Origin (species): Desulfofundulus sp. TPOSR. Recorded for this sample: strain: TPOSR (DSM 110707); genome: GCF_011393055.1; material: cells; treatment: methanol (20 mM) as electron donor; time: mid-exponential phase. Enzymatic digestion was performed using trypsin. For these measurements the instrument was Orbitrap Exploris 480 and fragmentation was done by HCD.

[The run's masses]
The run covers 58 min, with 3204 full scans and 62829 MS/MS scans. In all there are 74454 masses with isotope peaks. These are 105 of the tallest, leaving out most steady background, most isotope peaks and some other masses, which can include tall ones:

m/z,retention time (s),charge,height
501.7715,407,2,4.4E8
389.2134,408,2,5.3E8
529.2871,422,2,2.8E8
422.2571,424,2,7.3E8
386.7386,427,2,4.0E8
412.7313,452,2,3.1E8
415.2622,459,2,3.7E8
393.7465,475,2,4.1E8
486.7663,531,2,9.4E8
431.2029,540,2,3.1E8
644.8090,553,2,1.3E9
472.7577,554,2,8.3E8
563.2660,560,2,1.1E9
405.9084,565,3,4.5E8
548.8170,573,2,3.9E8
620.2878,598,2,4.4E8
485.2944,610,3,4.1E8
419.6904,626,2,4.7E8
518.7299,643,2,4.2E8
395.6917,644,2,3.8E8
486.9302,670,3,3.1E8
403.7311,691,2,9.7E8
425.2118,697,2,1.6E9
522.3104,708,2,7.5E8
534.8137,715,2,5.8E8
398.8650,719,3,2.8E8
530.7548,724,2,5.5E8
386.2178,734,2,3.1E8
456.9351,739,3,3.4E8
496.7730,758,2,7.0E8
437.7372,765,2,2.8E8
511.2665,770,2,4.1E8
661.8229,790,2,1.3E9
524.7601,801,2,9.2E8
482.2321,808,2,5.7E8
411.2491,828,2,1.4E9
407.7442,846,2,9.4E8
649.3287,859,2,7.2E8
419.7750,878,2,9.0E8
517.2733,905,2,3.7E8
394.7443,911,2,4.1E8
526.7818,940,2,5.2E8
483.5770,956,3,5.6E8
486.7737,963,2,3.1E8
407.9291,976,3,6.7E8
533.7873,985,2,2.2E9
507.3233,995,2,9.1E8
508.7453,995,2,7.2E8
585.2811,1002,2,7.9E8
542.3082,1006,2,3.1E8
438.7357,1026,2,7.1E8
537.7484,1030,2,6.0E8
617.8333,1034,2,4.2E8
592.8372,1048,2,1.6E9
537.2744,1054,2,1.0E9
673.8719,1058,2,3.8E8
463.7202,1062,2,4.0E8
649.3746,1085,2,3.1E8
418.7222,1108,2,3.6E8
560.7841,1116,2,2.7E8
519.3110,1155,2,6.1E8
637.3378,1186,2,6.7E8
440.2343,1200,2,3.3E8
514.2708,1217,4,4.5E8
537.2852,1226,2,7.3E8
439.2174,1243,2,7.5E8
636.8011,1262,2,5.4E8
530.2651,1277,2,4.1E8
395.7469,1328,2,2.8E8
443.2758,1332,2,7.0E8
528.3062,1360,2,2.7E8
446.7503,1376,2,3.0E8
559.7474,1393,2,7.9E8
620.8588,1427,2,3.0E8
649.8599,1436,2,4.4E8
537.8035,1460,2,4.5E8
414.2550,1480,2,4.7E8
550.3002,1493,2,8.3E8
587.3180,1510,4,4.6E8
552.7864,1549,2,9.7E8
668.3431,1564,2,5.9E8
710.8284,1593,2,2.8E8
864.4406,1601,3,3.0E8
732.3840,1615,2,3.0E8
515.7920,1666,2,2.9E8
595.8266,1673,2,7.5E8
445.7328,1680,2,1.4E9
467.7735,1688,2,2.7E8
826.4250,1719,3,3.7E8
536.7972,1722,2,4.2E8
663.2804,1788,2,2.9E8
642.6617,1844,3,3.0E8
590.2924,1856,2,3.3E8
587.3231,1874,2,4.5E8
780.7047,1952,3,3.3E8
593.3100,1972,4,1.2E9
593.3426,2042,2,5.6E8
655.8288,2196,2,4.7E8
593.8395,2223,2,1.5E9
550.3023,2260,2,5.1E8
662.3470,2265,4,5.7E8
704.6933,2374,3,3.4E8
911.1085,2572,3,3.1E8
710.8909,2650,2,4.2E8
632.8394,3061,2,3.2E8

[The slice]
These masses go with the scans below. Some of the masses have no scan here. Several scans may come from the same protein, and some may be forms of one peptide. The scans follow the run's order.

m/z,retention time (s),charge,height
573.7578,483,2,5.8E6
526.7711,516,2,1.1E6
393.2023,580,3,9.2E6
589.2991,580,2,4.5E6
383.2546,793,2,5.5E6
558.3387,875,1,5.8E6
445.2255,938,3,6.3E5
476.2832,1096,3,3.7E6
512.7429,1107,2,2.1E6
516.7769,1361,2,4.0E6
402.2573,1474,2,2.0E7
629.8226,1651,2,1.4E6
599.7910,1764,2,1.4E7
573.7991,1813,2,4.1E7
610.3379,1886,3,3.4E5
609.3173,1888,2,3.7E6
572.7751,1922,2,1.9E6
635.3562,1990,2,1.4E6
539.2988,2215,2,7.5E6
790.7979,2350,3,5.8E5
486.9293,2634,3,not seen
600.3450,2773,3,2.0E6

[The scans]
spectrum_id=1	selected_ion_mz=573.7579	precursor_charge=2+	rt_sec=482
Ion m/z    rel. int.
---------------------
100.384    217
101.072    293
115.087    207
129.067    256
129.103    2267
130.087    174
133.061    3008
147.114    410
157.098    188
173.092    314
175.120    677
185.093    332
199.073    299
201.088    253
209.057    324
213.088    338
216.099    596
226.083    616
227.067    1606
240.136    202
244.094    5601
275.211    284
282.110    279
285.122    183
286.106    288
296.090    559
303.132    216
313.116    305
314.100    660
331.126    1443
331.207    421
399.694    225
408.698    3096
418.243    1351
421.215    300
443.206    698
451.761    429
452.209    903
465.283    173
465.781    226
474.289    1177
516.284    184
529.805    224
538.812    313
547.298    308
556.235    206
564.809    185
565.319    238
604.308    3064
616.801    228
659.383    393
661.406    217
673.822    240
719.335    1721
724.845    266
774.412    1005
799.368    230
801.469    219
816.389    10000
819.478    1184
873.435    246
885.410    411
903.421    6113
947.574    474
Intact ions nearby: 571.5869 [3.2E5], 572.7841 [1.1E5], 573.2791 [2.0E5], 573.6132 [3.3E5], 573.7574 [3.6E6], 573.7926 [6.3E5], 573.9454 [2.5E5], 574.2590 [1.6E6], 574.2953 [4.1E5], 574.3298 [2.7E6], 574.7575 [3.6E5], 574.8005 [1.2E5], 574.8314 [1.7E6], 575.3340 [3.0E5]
Peak annotations:
y1 +R	175.12
y3 +GV	331.21
y4 +S	418.24
y6 +GE	604.31
y7 +D	719.34
y8 +P	816.39
y8 2+	408.70
y9 +S	903.42
b2 +DQ	244.09
b3 +S	331.13
y8-NH3	799.37
y8-H2O 2+	399.69
y9-H2O	885.41
y9-H2O 2+	443.21
b2-H2O	226.08
b2-NH3	227.07
b3-H2O	313.12
b3-NH3	314.10
a2	216.10
a3	303.13
GV-CO internal	129.10
GV internal	157.10
SP internal	185.09
PD internal	213.09
immonium Q	101.07
Proposed peptides:
1. DQSPDGESGVR (secure)
Protein: 4Fe-4S dicluster domain-containing protein (SAMN02745219_00916, A0A1M6DHD7, Desulfofundulus thermosubterraneus)

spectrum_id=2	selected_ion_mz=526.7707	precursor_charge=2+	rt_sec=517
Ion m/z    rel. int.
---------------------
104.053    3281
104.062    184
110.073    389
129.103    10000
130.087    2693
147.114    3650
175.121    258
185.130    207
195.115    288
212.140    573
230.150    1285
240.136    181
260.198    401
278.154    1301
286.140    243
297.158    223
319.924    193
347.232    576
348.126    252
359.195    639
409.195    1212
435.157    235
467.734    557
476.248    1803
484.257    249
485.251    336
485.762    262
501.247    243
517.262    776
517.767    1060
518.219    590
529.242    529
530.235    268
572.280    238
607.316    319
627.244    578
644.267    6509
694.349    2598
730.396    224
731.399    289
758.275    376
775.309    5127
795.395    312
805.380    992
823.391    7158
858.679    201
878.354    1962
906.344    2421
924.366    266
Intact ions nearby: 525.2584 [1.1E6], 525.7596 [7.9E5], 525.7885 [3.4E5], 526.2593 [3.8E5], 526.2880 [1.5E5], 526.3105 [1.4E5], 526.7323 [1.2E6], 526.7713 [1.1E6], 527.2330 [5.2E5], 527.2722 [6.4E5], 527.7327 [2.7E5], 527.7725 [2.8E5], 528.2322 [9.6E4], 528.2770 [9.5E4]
Peak annotations:
y1 +K	147.11
y2 +I	260.20
y3 +S	347.23
y5 +ME	607.32
y6 +S	694.35
y7 +E	823.39
y8 2+ +K	476.25
b2 +TK	230.15
b3 +E	359.20
y1-H2O	129.10
y1-NH3	130.09
y7-H2O	805.38
y8-NH3 2+	467.73
b2-H2O	212.14
parent-H2O 2+	517.77
ESM internal	348.13
SMES internal	435.16
immonium M	104.05
Proposed peptides:
1. TKESMESIK (secure)
Protein: ATP-dependent protease ClpP, protease subunit (SAMN02745219_00330, A0A1M6B716, Desulfofundulus thermosubterraneus)

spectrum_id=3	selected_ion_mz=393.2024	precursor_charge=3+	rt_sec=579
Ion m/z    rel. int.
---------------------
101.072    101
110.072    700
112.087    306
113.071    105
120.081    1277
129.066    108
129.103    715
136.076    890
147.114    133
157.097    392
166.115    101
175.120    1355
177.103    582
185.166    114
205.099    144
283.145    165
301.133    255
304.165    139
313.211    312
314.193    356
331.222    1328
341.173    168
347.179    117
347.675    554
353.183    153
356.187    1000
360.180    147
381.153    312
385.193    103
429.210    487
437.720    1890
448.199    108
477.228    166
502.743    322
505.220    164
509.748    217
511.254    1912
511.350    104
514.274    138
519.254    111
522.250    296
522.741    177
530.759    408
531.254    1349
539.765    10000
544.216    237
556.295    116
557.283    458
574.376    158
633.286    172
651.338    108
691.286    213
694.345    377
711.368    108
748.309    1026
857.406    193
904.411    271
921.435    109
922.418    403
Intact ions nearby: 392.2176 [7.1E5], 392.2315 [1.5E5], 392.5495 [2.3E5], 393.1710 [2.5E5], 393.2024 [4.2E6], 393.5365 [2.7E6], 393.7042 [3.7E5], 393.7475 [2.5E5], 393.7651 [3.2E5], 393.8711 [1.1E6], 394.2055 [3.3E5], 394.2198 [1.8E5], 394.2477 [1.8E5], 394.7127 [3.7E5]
Peak annotations:
y1 +R	175.12
y2 +R	331.22
y2 2+	166.12
y5 +HQD	711.37
y5 2+	356.19
y6 2+ +Y	437.72
y7 2+ +F	511.25
y7 3+	341.17
y8 2+ +G	539.77
y8 3+	360.18
b2 +VG	157.10
b3 +F	304.17
y2-H2O	313.21
y2-NH3	314.19
y4-H2O	556.30
y4-NH3	557.28
y5-NH3	694.35
y5-H2O 2+	347.18
y5-NH3 2+	347.68
y6-NH3	857.41
y6-NH3 2+	429.21
y7-NH3 2+	502.74
y8-H2O 2+	530.76
y8-NH3 2+	531.25
a2	129.10
GF-CO internal	177.10
GF internal	205.10
YH internal	301.13
HQD internal	381.15
FYH internal	448.20
GFYH internal	505.22
YHQD internal	544.22
immonium Q	101.07
immonium H	110.07
immonium R-NH3	112.09
immonium F	120.08
immonium Y	136.08
Proposed peptides:
1. VGFYHQDRR (secure)
Protein: PPC domain-containing protein (SAMN02745219_02516, A0A1M6J5Q3, Desulfofundulus thermosubterraneus)

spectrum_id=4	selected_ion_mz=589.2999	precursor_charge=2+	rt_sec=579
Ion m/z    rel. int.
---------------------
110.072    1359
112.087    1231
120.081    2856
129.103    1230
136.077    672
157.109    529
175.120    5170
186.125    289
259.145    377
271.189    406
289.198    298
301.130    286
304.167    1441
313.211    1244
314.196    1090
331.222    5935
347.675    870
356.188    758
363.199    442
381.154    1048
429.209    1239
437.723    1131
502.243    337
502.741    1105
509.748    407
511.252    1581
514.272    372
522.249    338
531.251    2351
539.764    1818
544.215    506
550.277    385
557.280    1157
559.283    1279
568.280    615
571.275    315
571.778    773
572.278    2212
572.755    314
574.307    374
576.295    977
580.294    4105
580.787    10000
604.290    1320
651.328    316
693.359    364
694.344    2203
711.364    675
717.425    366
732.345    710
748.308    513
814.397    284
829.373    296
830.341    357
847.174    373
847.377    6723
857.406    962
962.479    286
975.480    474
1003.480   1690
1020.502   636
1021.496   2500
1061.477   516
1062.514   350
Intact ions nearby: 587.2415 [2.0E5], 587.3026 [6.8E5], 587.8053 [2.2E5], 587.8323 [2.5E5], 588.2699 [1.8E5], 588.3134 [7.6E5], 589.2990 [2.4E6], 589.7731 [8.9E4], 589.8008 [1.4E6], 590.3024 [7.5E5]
Same neutral mass as scan 3, at another charge and at about the same time. Recurring here: that scan's b3, y1, y2, y5, y5 2+, y6 2+, y7 2+ and y8 2+.
Peak annotations:
y1 +R	175.12
y2 +R	331.22
y4 +QD	574.31
y5 +H	711.36
y5 2+	356.19
y6 2+ +Y	437.72
y7 +F	1021.50
y7 2+	511.25
y8 2+ +G	539.76
b3 +VGF	304.17
b5 +YH	604.29
b6 +Q	732.35
b7 +D	847.38
b8 +R	1003.48
b8 2+	502.24
y1-H2O	157.11
y2-H2O	313.21
y2-NH3	314.20
y4-NH3	557.28
y5-H2O	693.36
y5-NH3	694.34
y5-NH3 2+	347.68
y6-NH3	857.41
y6-NH3 2+	429.21
y7-NH3 2+	502.74
y8-NH3 2+	531.25
b7-H2O	829.37
a2	129.10
a5	576.30
a8	975.48
parent-H2O 2+	580.29
parent-NH3 2+	580.79
YH internal	301.13
HQD internal	381.15
YHQD internal	544.22
immonium H	110.07
immonium R-NH3	112.09
immonium F	120.08
immonium Y	136.08
Proposed peptides:
1. VGFYHQDRR (secure)
Protein: PPC domain-containing protein (SAMN02745219_02516, A0A1M6J5Q3, Desulfofundulus thermosubterraneus)

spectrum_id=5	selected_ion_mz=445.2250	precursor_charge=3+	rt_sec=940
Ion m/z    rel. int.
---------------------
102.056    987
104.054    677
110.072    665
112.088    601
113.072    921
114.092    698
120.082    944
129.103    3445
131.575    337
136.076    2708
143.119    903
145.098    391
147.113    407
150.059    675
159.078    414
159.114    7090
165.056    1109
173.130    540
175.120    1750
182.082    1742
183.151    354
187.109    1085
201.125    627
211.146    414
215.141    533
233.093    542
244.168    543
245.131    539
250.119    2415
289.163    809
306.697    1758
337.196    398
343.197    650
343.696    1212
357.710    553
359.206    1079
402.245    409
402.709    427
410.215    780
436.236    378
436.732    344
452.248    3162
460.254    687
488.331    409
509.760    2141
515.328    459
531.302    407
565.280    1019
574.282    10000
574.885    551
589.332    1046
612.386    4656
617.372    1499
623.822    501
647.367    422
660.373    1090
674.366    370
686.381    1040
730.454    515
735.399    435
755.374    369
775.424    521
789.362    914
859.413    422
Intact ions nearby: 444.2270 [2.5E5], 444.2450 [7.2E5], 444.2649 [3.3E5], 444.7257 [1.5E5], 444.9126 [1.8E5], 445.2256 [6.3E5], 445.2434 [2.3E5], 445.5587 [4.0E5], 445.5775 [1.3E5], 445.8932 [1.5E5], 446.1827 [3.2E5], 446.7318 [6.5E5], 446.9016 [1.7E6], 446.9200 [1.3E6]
Peak annotations:
y1 +R	175.12
y2 +N	289.16
y5 2+ +VRE	337.20
y6 2+ +M	402.71
y7 2+ +V	452.25
y8 2+ +D	509.76
y9 2+ +E	574.28
y10 2+ +V	623.82
b2 +SV	187.11
y9-H2O 2+	565.28
a2	159.11
immonium E	102.06
immonium M	104.05
immonium R-NH3	112.09
Proposed peptides:
1. SVEDVMVRENR (secure)
Protein: Thiamine thiazole synthase (thi4, A0A1M6K7G9, Desulfofundulus thermosubterraneus)

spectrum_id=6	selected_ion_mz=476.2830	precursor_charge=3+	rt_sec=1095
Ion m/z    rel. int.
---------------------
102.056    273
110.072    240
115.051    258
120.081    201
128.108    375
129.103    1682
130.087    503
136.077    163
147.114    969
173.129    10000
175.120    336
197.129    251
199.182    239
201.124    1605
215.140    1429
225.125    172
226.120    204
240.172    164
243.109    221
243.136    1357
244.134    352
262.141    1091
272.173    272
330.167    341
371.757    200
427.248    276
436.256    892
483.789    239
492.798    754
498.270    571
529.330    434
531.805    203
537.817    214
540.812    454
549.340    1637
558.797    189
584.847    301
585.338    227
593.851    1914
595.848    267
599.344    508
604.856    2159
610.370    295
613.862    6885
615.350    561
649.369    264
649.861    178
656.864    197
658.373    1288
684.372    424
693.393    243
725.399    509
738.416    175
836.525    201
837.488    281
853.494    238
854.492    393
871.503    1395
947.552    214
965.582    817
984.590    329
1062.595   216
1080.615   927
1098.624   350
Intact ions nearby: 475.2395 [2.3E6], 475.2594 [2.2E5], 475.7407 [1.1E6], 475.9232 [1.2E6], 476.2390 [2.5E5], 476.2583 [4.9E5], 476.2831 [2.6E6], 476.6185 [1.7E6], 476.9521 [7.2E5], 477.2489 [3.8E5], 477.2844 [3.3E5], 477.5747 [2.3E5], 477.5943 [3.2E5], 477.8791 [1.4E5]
Peak annotations:
y1 +K	147.11
y2 +D	262.14
y7	871.50
y7 2+	436.26
y8 +L	984.59
y8 2+	492.80
y9 2+ +L	549.34
y10 2+ +E	613.86
b2 +SI	201.12
b3 +E	330.17
y1-H2O	129.10
y1-NH3	130.09
y7-H2O	853.49
y7-H2O 2+	427.25
y8-H2O 2+	483.79
y10-H2O 2+	604.86
a2	173.13
IE-CO internal	215.14
IE-H2O internal	225.13
IE internal	243.14
PREVK internal	610.37
PREVKD internal	725.40
immonium E	102.06
Proposed peptides:
1. SIELLPREVKDK (secure)
Protein: Uncharacterized protein (SAMN02745219_03056, A0A1M6L4V5, Desulfofundulus thermosubterraneus)

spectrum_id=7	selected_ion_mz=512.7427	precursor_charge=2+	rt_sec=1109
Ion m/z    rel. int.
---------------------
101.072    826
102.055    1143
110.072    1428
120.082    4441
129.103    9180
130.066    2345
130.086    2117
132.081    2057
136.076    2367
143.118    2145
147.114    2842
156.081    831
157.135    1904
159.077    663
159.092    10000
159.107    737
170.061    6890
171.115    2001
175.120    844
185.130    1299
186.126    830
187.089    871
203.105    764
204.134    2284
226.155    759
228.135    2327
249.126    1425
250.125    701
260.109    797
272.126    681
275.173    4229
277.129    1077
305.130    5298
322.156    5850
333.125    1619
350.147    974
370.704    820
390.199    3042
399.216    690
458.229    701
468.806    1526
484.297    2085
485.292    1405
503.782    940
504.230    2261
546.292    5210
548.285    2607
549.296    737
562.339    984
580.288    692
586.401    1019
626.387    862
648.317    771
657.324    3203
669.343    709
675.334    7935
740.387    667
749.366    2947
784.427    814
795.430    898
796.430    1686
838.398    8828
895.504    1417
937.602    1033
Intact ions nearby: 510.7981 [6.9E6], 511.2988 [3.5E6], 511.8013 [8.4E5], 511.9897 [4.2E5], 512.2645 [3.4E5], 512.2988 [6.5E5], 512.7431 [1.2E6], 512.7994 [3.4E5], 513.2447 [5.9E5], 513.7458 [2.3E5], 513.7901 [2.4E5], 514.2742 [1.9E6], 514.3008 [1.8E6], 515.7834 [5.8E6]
Peak annotations:
y1 +K	147.11
y2 +G	204.13
y3 +A	275.17
y4 +D	390.20
y6 +GV	546.29
y7 +E	675.33
y8 +Y	838.40
b2 +WY	350.15
y1-H2O	129.10
y1-NH3	130.09
y2-H2O	186.13
y4-NH3 2+	187.09
y7-H2O	657.32
a2	322.16
parent-NH3 2+	504.23
GVD internal	272.13
immonium E	102.06
immonium Y	136.08
immonium W	159.09
Proposed peptides:
1. WYEGVDAGK (secure)
Protein: serine-type D-Ala-D-Ala carboxypeptidase (GFC01_11990, A0A6N7IU39, Desulfofundulus thermobenzoicus)

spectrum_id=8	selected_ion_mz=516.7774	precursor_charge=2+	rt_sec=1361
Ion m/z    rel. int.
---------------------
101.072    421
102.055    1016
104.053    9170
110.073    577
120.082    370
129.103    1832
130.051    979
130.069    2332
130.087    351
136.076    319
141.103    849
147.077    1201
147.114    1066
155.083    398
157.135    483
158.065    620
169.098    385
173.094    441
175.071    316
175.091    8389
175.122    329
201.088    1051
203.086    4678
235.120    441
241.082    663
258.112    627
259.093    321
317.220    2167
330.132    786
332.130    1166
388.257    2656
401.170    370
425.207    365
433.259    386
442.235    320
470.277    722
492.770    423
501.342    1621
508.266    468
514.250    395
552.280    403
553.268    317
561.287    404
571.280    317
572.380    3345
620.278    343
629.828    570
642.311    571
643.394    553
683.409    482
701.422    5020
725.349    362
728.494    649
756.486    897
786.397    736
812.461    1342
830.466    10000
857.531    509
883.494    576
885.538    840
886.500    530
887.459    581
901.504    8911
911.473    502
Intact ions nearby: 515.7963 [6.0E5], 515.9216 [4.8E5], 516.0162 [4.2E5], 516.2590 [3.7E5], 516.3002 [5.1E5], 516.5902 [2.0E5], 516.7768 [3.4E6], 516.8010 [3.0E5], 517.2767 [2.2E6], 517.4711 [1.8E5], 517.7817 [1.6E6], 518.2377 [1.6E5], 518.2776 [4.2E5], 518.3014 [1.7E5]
Peak annotations:
y1 +K	147.11
y3 +GL	317.22
y4 +A	388.26
y5 +L	501.34
y6 +A	572.38
y7 +E	701.42
y8 +E	830.47
y9 +A	901.50
b2 +MA	203.09
b3 +E	332.13
y1-H2O	129.10
y1-NH3	130.09
y7-H2O	683.41
y8-H2O	812.46
y9-H2O	883.49
a2	175.09
parent-NH3 2+	508.27
AE-CO internal	173.09
AE internal	201.09
EE-H2O internal	241.08
EE internal	259.09
AEE internal	330.13
AEEA internal	401.17
immonium E	102.06
immonium M	104.05
Proposed peptides:
1. MAEEALAGLK (secure)
Protein: Uncharacterized protein (SAMN02745219_03056, A0A1M6L4V5, Desulfofundulus thermosubterraneus)

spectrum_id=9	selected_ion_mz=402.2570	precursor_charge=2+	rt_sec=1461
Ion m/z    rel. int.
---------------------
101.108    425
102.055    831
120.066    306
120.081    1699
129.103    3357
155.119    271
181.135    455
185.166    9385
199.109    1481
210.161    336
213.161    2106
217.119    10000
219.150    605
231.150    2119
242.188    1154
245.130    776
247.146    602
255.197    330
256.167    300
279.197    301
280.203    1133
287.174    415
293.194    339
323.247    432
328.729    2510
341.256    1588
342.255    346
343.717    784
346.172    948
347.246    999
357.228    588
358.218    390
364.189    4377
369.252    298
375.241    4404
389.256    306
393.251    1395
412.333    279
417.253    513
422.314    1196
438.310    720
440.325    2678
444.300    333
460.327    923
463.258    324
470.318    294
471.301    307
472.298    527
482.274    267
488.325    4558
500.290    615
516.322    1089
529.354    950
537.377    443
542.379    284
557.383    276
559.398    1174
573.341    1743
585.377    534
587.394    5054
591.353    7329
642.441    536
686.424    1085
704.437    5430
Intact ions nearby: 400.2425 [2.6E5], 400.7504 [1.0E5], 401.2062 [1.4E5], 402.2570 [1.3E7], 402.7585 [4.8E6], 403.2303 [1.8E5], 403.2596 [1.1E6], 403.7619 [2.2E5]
Peak annotations:
y1 +T	120.07
y2 +P	217.12
y3 +F	364.19
y4 +V	463.26
y5 +K	591.35
y6 +L	704.44
b2 +VL	213.16
b3 +K	341.26
b4 +V	440.33
b5 +F	587.39
y1-H2O	102.06
y2-H2O	199.11
y5-H2O	573.34
y5-H2O 2+	287.17
y6-H2O	686.42
y6-H2O 2+	343.72
b3-H2O	323.25
b4-H2O	422.31
a2	185.17
a4	412.33
a5	559.40
parent-H2O 2+	393.25
VF-CO internal	219.15
LK internal	242.19
FP internal	245.13
VF internal	247.15
KVF internal	375.24
KVFP internal	472.30
LKVF internal	488.33
immonium K	101.11
immonium F	120.08
Proposed peptides:
1. VLKVFPT (secure)
Protein: Uncharacterized protein (SAMN02745219_03056, A0A1M6L4V5, Desulfofundulus thermosubterraneus)

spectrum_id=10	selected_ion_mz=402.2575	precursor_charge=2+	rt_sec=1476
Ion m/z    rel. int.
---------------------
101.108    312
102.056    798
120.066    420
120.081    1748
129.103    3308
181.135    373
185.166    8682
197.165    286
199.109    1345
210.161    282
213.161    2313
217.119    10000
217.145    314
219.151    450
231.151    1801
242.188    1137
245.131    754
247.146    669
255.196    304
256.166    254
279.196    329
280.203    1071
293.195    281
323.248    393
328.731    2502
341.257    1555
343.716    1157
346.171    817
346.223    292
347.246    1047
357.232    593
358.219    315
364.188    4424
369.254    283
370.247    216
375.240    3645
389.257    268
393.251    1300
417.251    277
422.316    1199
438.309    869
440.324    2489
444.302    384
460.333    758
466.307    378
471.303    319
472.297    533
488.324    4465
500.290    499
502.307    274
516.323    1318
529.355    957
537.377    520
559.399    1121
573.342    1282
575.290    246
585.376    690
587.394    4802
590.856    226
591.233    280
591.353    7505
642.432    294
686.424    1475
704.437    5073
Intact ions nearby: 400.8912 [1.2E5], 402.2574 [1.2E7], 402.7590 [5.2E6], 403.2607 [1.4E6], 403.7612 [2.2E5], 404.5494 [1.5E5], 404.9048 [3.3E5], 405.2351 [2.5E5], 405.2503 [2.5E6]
The same precursor as scan 9 and at about the same time. Shared peaks include that scan's b3, b4, b5, y1, y2, y3, y5 and y6.
Peak annotations:
y1 +T	120.07
y2 +P	217.12
y3 +F	364.19
y5 +KV	591.35
y6 +L	704.44
b2 +VL	213.16
b3 +K	341.26
b4 +V	440.32
b5 +F	587.39
y1-H2O	102.06
y2-H2O	199.11
y5-H2O	573.34
y6-H2O	686.42
y6-H2O 2+	343.72
b3-H2O	323.25
b4-H2O	422.32
a2	185.17
a5	559.40
parent-H2O 2+	393.25
VF-CO internal	219.15
LK internal	242.19
FP internal	245.13
VF internal	247.15
KVF internal	375.24
KVFP internal	472.30
LKVF internal	488.32
immonium K	101.11
immonium F	120.08
Proposed peptides:
1. VLKVFPT (secure)
Protein: Uncharacterized protein (SAMN02745219_03056, A0A1M6L4V5, Desulfofundulus thermosubterraneus)

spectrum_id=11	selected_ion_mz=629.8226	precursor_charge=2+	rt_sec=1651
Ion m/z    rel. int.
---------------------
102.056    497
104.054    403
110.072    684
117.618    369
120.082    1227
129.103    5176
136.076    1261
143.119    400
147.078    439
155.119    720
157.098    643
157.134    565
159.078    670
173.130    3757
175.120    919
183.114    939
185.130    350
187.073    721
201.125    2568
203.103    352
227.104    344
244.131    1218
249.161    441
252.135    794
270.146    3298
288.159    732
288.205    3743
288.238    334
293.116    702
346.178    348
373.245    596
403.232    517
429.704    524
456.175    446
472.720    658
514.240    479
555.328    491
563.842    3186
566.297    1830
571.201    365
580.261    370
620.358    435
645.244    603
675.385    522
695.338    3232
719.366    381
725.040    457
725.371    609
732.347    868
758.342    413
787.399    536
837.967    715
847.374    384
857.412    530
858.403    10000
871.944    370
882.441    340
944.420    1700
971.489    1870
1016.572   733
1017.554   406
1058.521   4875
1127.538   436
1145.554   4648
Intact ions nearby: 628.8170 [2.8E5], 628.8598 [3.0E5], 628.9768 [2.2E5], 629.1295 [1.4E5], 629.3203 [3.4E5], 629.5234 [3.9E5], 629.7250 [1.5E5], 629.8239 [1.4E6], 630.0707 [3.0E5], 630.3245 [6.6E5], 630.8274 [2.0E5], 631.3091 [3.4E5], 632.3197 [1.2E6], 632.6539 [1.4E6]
Peak annotations:
y1 +R	175.12
y2 +L	288.21
y3 +D	403.23
y4 +Y	566.30
y5 +E	695.34
y6 +Y	858.40
y6 2+	429.70
y7 +I	971.49
y8 +S	1058.52
y9 +S	1145.55
b2 +IS	201.13
b3 +S	288.16
y9-H2O	1127.54
b2-H2O	183.11
b3-H2O	270.15
a2	173.13
YE internal	293.12
immonium E	102.06
immonium Y	136.08
Proposed peptides:
1. ISSIYEYDLR (secure)
Protein: serine-type D-Ala-D-Ala carboxypeptidase (GFC01_11990, A0A6N7IU39, Desulfofundulus thermobenzoicus)

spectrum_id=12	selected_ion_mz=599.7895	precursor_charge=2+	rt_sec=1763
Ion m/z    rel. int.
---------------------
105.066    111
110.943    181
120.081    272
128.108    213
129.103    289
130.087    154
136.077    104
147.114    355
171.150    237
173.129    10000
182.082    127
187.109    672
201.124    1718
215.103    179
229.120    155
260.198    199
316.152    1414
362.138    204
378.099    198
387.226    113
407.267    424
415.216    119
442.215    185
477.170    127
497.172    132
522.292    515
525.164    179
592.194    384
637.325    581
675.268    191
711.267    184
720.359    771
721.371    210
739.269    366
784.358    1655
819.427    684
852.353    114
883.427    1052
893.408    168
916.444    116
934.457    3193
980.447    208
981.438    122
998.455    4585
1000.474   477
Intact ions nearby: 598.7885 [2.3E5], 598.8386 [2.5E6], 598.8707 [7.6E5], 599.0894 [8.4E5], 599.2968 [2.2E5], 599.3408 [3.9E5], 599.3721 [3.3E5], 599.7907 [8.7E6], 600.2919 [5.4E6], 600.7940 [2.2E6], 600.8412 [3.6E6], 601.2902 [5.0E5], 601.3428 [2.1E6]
Peak annotations:
y1 +K	147.11
y2 +L	260.20
y3 +F	407.27
y4 +D	522.29
y5 +D	637.33
y6 +M[+15.9949]	784.36
y7 +V	883.43
y7 2+	442.22
y8 +D	998.46
b2 +SI	201.12
b3 +D	316.15
y1-H2O	129.10
y1-NH3	130.09
y6-CH4SO	720.36
y7-CH4SO	819.43
y8-CH4SO	934.46
y8-H2O	980.45
a2	173.13
DV-CO internal	187.11
DV internal	215.10
ID internal	229.12
DVM[+15.9949] internal	362.14
M[+15.9949]DD internal	378.10
DVM[+15.9949]D internal	477.17
M[+15.9949]DDF internal	525.16
immonium F	120.08
Proposed peptides:
1. SIDVM[+15.9949]DDFLK (secure)
Protein: Uncharacterized protein (SAMN02745219_03056, A0A1M6L4V5, Desulfofundulus thermosubterraneus)

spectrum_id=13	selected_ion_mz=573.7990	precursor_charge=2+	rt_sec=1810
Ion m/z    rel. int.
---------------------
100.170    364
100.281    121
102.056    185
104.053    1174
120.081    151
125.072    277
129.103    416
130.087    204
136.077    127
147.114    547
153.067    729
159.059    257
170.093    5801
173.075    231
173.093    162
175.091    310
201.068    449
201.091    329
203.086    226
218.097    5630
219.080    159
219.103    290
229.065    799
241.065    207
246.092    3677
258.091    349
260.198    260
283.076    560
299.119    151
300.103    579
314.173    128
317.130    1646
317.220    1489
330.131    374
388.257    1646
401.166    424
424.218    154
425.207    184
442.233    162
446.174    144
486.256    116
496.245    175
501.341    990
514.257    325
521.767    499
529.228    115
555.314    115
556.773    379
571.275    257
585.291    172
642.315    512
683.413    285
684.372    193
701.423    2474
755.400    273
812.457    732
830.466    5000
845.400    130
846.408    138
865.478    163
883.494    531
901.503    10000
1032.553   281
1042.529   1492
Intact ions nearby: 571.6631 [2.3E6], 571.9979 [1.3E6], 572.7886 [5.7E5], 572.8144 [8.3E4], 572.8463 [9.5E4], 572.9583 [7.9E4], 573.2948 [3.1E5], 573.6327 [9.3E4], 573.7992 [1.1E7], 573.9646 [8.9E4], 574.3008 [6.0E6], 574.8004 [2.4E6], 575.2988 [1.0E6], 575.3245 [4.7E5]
Compared with scan 8, this peptide measures about 114.04 Da heavier. Recurring here: that scan's y1, y3, y4, y5, y7, y8 and y9. Shifted by that mass: scan 8's b2 to 317.13 (b3 here), b3 to 446.17 (b4 here).
Peak annotations:
y1 +K	147.11
y2 +L	260.20
y3 +G	317.22
y4 +A	388.26
y5 +L	501.34
y7 +EA	701.42
y8 +E	830.47
y9 +A	901.50
y10 +M	1032.55
b2 +NM	246.09
b3 +A	317.13
b4 +E	446.17
y1-H2O	129.10
y1-NH3	130.09
y7-H2O	683.41
y8-H2O	812.46
y9-H2O	883.49
b2-NH3	229.07
b3-H2O	299.12
b3-NH3	300.10
a2	218.10
MA-CO internal	175.09
MA internal	203.09
EAL internal	314.17
AEE internal	330.13
AEEA internal	401.17
immonium E	102.06
immonium M	104.05
Proposed peptides:
1. NMAEEALAGLK (secure)
Protein: Uncharacterized protein (SAMN02745219_03056, A0A1M6L4V5, Desulfofundulus thermosubterraneus)

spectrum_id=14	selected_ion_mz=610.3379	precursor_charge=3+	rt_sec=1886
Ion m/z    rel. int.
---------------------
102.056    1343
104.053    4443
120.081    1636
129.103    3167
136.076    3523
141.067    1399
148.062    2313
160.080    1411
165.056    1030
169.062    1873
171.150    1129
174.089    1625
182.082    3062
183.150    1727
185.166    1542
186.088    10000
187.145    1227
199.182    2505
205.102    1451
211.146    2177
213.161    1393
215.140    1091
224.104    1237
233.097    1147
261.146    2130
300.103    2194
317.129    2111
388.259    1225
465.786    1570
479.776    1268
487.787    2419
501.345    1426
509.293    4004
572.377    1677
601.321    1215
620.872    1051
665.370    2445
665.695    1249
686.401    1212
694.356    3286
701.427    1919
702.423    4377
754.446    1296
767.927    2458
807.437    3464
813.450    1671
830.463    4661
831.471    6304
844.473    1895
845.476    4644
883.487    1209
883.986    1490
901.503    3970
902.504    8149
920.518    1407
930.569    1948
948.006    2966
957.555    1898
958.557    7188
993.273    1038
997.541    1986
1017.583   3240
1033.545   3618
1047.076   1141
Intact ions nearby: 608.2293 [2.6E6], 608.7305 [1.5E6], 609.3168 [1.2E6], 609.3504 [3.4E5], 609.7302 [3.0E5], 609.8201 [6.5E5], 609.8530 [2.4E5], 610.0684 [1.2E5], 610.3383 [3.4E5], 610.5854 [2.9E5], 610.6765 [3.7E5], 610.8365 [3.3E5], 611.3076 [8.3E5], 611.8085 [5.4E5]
Peak annotations:
y4	388.26
y5 +L	501.35
y6 +A	572.38
y7 +E	701.43
y8 +E	830.46
y9 +A	901.50
y1-H2O	129.10
y8-NH3	813.45
y9-H2O	883.49
immonium E	102.06
immonium M	104.05
Proposed peptides:
1. LQKAGLAN[+0.9840]MAEEALAGLK (uncertain)
2. LQ[+0.9840]KAGLANMAEEALAGLK (outside chance)
3. LQKAGLANMAEEALAGLK isolated at M+1 (outside chance)
Deamidation and a 13C precursor both add about 1 Da.
Protein: Uncharacterized protein (SAMN02745219_03056, A0A1M6L4V5, Desulfofundulus thermosubterraneus), if the peptide is right

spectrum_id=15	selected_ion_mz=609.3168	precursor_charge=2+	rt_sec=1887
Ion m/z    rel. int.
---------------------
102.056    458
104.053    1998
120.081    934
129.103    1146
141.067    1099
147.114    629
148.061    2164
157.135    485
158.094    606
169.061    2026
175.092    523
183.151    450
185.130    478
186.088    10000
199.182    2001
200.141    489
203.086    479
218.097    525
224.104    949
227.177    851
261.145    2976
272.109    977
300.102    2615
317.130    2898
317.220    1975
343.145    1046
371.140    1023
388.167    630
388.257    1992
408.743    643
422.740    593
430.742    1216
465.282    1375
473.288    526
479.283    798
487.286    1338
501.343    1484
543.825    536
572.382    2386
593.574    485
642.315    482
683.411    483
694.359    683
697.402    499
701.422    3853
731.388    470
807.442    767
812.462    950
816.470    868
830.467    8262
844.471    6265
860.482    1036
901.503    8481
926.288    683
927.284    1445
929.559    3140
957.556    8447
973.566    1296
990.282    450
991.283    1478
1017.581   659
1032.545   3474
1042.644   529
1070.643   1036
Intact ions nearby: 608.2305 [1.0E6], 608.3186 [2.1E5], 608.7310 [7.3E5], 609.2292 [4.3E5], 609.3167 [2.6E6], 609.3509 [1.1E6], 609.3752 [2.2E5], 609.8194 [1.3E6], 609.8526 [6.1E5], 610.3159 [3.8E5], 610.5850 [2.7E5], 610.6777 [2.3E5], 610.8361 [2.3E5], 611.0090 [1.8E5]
Relative to scan 13, this peptide measures about 71.04 Da heavier. Shared peaks include that scan's y1, y3, y4, y5, y7, y8, y9 and y10. Shifted by that mass: that scan's b2 to 317.13 (b3 here), b3 to 388.17 (b4 here).
Peak annotations:
y1 +K	147.11
y3 +GL	317.22
y4 +A	388.26
y5 +L	501.34
y6 +A	572.38
y7 +E	701.42
y8 +E	830.47
y9 +A	901.50
y10 +M	1032.55
b2 +AN	186.09
b3 +M	317.13
b4 +A	388.17
y1-H2O	129.10
y7-H2O	683.41
y8-H2O	812.46
b2-NH3	169.06
b3-NH3	300.10
b4-NH3	371.14
a2	158.09
AL-CO internal	157.14
MA-CO internal	175.09
AL internal	185.13
MA internal	203.09
immonium E	102.06
immonium M	104.05
Proposed peptides:
1. ANMAEEALAGLK (secure)
Protein: Uncharacterized protein (SAMN02745219_03056, A0A1M6L4V5, Desulfofundulus thermosubterraneus)

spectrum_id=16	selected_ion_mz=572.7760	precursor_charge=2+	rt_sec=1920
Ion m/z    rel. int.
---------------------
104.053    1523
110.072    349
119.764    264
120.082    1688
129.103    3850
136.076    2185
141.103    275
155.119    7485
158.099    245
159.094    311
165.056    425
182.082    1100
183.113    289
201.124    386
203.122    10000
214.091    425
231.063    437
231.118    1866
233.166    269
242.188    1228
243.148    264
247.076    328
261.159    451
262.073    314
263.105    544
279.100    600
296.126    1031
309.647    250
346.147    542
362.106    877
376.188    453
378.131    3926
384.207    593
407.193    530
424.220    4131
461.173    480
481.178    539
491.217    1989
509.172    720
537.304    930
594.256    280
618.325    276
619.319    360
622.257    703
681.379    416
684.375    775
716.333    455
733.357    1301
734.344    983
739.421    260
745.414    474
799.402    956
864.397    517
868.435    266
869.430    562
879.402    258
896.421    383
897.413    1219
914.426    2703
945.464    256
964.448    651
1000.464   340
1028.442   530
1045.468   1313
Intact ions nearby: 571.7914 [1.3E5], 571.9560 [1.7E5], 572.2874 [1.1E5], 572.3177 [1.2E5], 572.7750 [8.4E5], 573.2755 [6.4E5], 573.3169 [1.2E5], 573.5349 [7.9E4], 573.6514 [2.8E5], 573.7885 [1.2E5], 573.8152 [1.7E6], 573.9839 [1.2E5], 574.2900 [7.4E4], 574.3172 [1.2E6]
Peak annotations:
y1 +Y	182.08
y2 +N	296.13
y3 +K	424.22
y4 +L	537.30
y5 +F	684.38
y6 +D	799.40
y7 +D	914.43
y8 +M	1045.47
b2 +VM	231.12
b3 +D	346.15
b4 +D	461.17
y2-NH3	279.10
y3-NH3	407.19
y7-H2O	896.42
y7-NH3	897.41
y8-NH3	1028.44
b8-H2O	945.46
a2	203.12
DD internal	231.06
FL-CO internal	233.17
LK internal	242.19
KN internal	243.15
MD internal	247.08
FL internal	261.16
DF internal	263.11
MDD internal	362.11
DFL internal	376.19
DDF internal	378.13
DDFL internal	491.22
MDDF internal	509.17
immonium M	104.05
immonium F	120.08
immonium Y	136.08
Proposed peptides:
1. VMDDFLKNY (secure)
Protein: Uncharacterized protein (SAMN02745219_03056, A0A1M6L4V5, Desulfofundulus thermosubterraneus)

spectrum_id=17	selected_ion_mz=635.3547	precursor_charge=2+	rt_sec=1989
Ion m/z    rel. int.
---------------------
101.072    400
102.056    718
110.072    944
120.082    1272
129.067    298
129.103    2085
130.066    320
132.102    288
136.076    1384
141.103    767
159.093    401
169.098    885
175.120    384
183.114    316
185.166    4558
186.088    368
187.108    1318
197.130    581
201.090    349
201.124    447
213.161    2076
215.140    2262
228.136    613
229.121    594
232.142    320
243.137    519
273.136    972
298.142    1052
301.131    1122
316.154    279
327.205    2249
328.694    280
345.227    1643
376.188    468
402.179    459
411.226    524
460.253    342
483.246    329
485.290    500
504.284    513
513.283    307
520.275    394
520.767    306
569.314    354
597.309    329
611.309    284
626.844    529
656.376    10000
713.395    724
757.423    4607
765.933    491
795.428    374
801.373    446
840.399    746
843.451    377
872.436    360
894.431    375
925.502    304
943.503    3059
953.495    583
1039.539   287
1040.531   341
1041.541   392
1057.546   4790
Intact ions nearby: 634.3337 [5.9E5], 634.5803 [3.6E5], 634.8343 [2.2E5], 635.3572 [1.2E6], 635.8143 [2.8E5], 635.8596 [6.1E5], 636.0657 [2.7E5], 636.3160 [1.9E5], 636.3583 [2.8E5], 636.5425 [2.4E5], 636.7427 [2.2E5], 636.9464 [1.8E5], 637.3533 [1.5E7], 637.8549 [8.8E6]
Peak annotations:
y1 +R	175.12
y2 +G	232.14
y3 +L	345.23
y4 +D	460.25
y6 +PV	656.38
y6 2+	328.69
y7 +T	757.42
y8 +W	943.50
y9 +N	1057.55
b2 +VI	213.16
b3 +N	327.21
b4 +W	513.28
y8-H2O	925.50
y9-H2O	1039.54
y9-NH3	1040.53
y9-H2O 2+	520.28
y9-NH3 2+	520.77
b5-NH3	597.31
a2	185.17
a4	485.29
parent-NH3 2+	626.84
PV internal	197.13
DL-CO internal	201.12
IN internal	228.14
DL internal	229.12
NW-CO internal	273.14
NW internal	301.13
NWT internal	402.18
immonium W	159.09
y9-NH3 13C	1041.54
Proposed peptides:
1. VINWTPVDLGR (secure)
Protein: Thiamine thiazole synthase (thi4, A0A1M6K7G9, Desulfofundulus thermosubterraneus)

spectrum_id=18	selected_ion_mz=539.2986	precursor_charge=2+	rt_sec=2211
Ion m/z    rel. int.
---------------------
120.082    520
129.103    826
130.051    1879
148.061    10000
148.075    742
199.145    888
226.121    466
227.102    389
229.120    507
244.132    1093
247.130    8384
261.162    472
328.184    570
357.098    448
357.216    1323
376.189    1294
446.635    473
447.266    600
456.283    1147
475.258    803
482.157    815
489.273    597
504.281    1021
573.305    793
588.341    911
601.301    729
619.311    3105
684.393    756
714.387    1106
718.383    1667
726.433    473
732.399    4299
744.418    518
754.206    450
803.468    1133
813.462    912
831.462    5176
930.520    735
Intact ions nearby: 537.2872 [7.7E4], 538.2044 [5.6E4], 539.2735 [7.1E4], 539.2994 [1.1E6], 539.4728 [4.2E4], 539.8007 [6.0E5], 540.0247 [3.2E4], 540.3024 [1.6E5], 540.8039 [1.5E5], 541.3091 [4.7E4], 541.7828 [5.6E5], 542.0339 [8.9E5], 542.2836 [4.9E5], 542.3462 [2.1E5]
Peak annotations:
y1 +E	148.06
y2 +V	247.13
b2 +DK	244.13
b3 +I	357.22
b4 +F	504.28
b5 +D	619.31
b6 +L	732.40
b7 +V	831.46
b8 +V	930.52
y1-H2O	130.05
y2-H2O	229.12
y3-H2O	328.18
b2-H2O	226.12
b2-NH3	227.10
b5-H2O	601.30
b6-H2O	714.39
b7-H2O	813.46
a7	803.47
VV internal	199.15
IF internal	261.16
IFD internal	376.19
FDLV internal	475.26
IFDL internal	489.27
immonium F	120.08
Proposed peptides:
1. DKIFDLVVE (secure)
Protein: Uncharacterized protein (SAMN02745219_03056, A0A1M6L4V5, Desulfofundulus thermosubterraneus)

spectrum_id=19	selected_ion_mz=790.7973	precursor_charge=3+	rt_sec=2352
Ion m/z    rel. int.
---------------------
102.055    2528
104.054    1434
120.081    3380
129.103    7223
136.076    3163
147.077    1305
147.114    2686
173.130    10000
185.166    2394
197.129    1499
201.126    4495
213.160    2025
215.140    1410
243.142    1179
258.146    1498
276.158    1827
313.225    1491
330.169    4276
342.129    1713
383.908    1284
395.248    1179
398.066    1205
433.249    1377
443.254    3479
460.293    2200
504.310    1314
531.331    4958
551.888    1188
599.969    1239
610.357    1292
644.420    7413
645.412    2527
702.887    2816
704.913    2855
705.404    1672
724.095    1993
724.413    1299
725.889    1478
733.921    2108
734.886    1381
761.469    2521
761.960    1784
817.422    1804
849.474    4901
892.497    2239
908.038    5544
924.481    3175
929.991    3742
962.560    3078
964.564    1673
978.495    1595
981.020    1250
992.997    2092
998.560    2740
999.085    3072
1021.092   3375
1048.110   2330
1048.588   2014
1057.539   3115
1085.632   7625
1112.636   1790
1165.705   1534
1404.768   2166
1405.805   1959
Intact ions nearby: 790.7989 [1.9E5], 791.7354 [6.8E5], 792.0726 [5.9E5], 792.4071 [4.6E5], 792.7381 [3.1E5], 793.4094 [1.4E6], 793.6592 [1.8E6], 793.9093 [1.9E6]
Against scan 6, the neutral mass is about 943.54 Da heavier. Recurring here: that scan's b2, b3 and y1. Shifted by that mass, divided by the ion's charge: that scan's y7 2+ to 908.04 (y15 2+ here), y8 2+ to 964.56 (y16 2+ here), y9 2+ to 1021.09 (y17 2+ here), y10 2+ to 1085.63 (y18 2+ here).
Peak annotations:
y1 +K	147.11
y2 +E	276.16
y7	849.47
y8 +I	962.56
y15 2+	908.04
y16 2+ +L	964.56
y17 2+ +L	1021.09
y18 2+ +E	1085.63
y18 3+	724.10
b2 +SI	201.13
b3 +E	330.17
b4 +L	443.25
b10	1165.71
b12 2+ +DK	704.91
b15 2+ +IFD	892.50
b17 2+ +LV	998.56
b18 2+ +V	1048.11
b19 2+ +E	1112.64
y1-H2O	129.10
y2-H2O	258.15
a2	173.13
LV-CO internal	185.17
LV internal	213.16
immonium E	102.06
immonium F	120.08
Proposed peptides:
1. SIELLPREVKDKIFDLVVEK (secure)
Protein: Uncharacterized protein (SAMN02745219_03056, A0A1M6L4V5, Desulfofundulus thermosubterraneus)

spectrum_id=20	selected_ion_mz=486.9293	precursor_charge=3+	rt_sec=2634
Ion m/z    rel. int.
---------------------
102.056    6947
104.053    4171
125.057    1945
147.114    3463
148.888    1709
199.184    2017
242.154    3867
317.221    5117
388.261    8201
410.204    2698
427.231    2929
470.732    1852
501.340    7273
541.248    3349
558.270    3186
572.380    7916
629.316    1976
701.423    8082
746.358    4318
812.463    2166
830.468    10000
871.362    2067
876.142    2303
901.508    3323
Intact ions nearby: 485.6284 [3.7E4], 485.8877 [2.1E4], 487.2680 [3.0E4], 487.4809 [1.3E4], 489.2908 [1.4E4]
Against scan 15, this peptide measures about 241.15 Da heavier. The peaks in common include that scan's y1, y3, y4, y5, y6, y7, y8 and y9. Shifted by that mass: that scan's b2 to 427.23 (b5 here), b3 to 558.27 (b6 here), b4 to 629.32 (b7 here).
Peak annotations:
y1 +K	147.11
y3 +GL	317.22
y4 +A	388.26
y5 +L	501.34
y6 +A	572.38
y7 +E	701.42
y8 +E	830.47
y9 +A	901.51
b3 +AGL	242.15
b5 +AN	427.23
b6 +M	558.27
b7 +A	629.32
y8-H2O	812.46
b5-NH3	410.20
b6-NH3	541.25
immonium E	102.06
immonium M	104.05
Proposed peptides:
1. AGLANMAEEALAGLK (secure)
Protein: Uncharacterized protein (SAMN02745219_03056, A0A1M6L4V5, Desulfofundulus thermosubterraneus)

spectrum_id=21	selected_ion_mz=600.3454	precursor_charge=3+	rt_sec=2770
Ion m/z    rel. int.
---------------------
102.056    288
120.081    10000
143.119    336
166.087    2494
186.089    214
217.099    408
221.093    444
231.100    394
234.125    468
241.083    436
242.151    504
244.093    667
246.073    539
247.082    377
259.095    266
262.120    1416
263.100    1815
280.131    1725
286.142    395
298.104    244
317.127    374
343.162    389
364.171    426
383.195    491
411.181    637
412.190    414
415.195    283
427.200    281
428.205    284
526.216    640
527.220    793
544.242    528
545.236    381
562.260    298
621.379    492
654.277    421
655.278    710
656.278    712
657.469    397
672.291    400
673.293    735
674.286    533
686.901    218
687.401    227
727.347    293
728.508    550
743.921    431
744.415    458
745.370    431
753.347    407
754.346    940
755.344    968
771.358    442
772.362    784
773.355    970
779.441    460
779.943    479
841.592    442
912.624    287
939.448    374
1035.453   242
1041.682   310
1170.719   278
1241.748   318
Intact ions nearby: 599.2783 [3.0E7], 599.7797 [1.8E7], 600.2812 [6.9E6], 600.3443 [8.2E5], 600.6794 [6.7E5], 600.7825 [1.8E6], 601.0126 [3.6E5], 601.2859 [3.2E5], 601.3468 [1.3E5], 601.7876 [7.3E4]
Relative to scan 20, the neutral mass is about 340.25 Da heavier. Shared peaks include scan 20's b3. Moved by the same mass: that scan's y3 to 657.47 (y6 here), y4 to 728.51 (y7 here), y5 to 841.59 (y8 here), y6 to 912.62 (y9 here), y7 to 1041.68 (y10 here).
Peak annotations:
y6	657.47
y7 +A	728.51
y8 +L	841.59
y9 +A	912.62
y10 +E	1041.68
y11 +E	1170.72
y12 +A	1241.75
y12 2+	621.38
y13 2+ +M	686.90
y14 2+ +N	743.92
y15 2+ +A	779.44
b3 +AGL	242.15
immonium E	102.06
y13 2+ 13C	687.40
y15 2+ 13C	779.94
Proposed peptides:
1. AGLANMAEEALAGLKVIK (probable)
Protein: Uncharacterized protein (SAMN02745219_03056, A0A1M6L4V5, Desulfofundulus thermosubterraneus)

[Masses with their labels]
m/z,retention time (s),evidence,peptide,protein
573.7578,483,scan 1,DQSPDGESGVR,4Fe-4S dicluster domain-containing protein (A0A1M6DHD7)
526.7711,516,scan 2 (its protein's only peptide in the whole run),TKESMESIK,"ATP-dependent protease ClpP, protease subunit (A0A1M6B716) (rests on one peptide)"
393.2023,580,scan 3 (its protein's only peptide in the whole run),VGFYHQDRR,PPC domain-containing protein (A0A1M6J5Q3) (rests on one peptide)
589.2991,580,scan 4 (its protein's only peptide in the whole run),VGFYHQDRR,PPC domain-containing protein (A0A1M6J5Q3) (rests on one peptide)
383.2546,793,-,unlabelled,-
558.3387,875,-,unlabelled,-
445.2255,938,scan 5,SVEDVMVRENR,thi4
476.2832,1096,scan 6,SIELLPREVKDK,Uncharacterized protein (A0A1M6L4V5)
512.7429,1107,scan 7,WYEGVDAGK,serine-type D-Ala-D-Ala carboxypeptidase (A0A6N7IU39)
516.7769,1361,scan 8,MAEEALAGLK,Uncharacterized protein (A0A1M6L4V5)
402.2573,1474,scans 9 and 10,VLKVFPT,Uncharacterized protein (A0A1M6L4V5)
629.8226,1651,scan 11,ISSIYEYDLR,serine-type D-Ala-D-Ala carboxypeptidase (A0A6N7IU39)
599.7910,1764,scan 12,SIDVM[+15.9949]DDFLK,Uncharacterized protein (A0A1M6L4V5)
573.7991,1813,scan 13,NMAEEALAGLK,Uncharacterized protein (A0A1M6L4V5)
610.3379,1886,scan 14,LQKAGLAN[+0.9840]MAEEALAGLK (only a guess),"Uncharacterized protein (A0A1M6L4V5), if the peptide is right"
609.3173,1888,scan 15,ANMAEEALAGLK,Uncharacterized protein (A0A1M6L4V5)
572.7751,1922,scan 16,VMDDFLKNY,Uncharacterized protein (A0A1M6L4V5)
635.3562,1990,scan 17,VINWTPVDLGR,thi4
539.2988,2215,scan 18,DKIFDLVVE,Uncharacterized protein (A0A1M6L4V5)
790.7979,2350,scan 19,SIELLPREVKDKIFDLVVEK,Uncharacterized protein (A0A1M6L4V5)
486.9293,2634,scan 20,AGLANMAEEALAGLK,Uncharacterized protein (A0A1M6L4V5)
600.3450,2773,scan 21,AGLANMAEEALAGLKVIK,Uncharacterized protein (A0A1M6L4V5)

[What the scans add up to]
- Scans 5 and 17: 2 peptides of Thiamine thiazole synthase (thi4, A0A1M6K7G9, Desulfofundulus thermosubterraneus). These scans cover residues 126-136 and 141-151 of its 257 residues.
- Scans 6, 8, 9, 10, 12, 13, 15, 16, 18, 19, 20 and 21: 11 peptides of Uncharacterized protein (SAMN02745219_03056, A0A1M6L4V5, Desulfofundulus thermosubterraneus). These scans cover residues 20-37, 48-54, 64-83 and 85-96 of its 96 residues. Scan 14 may belong here too.
- Scans 7 and 11: 2 peptides of serine-type D-Ala-D-Ala carboxypeptidase (GFC01_11990, A0A6N7IU39, Desulfofundulus thermobenzoicus). These scans cover residues 207-216 and 231-239 of its 397 residues.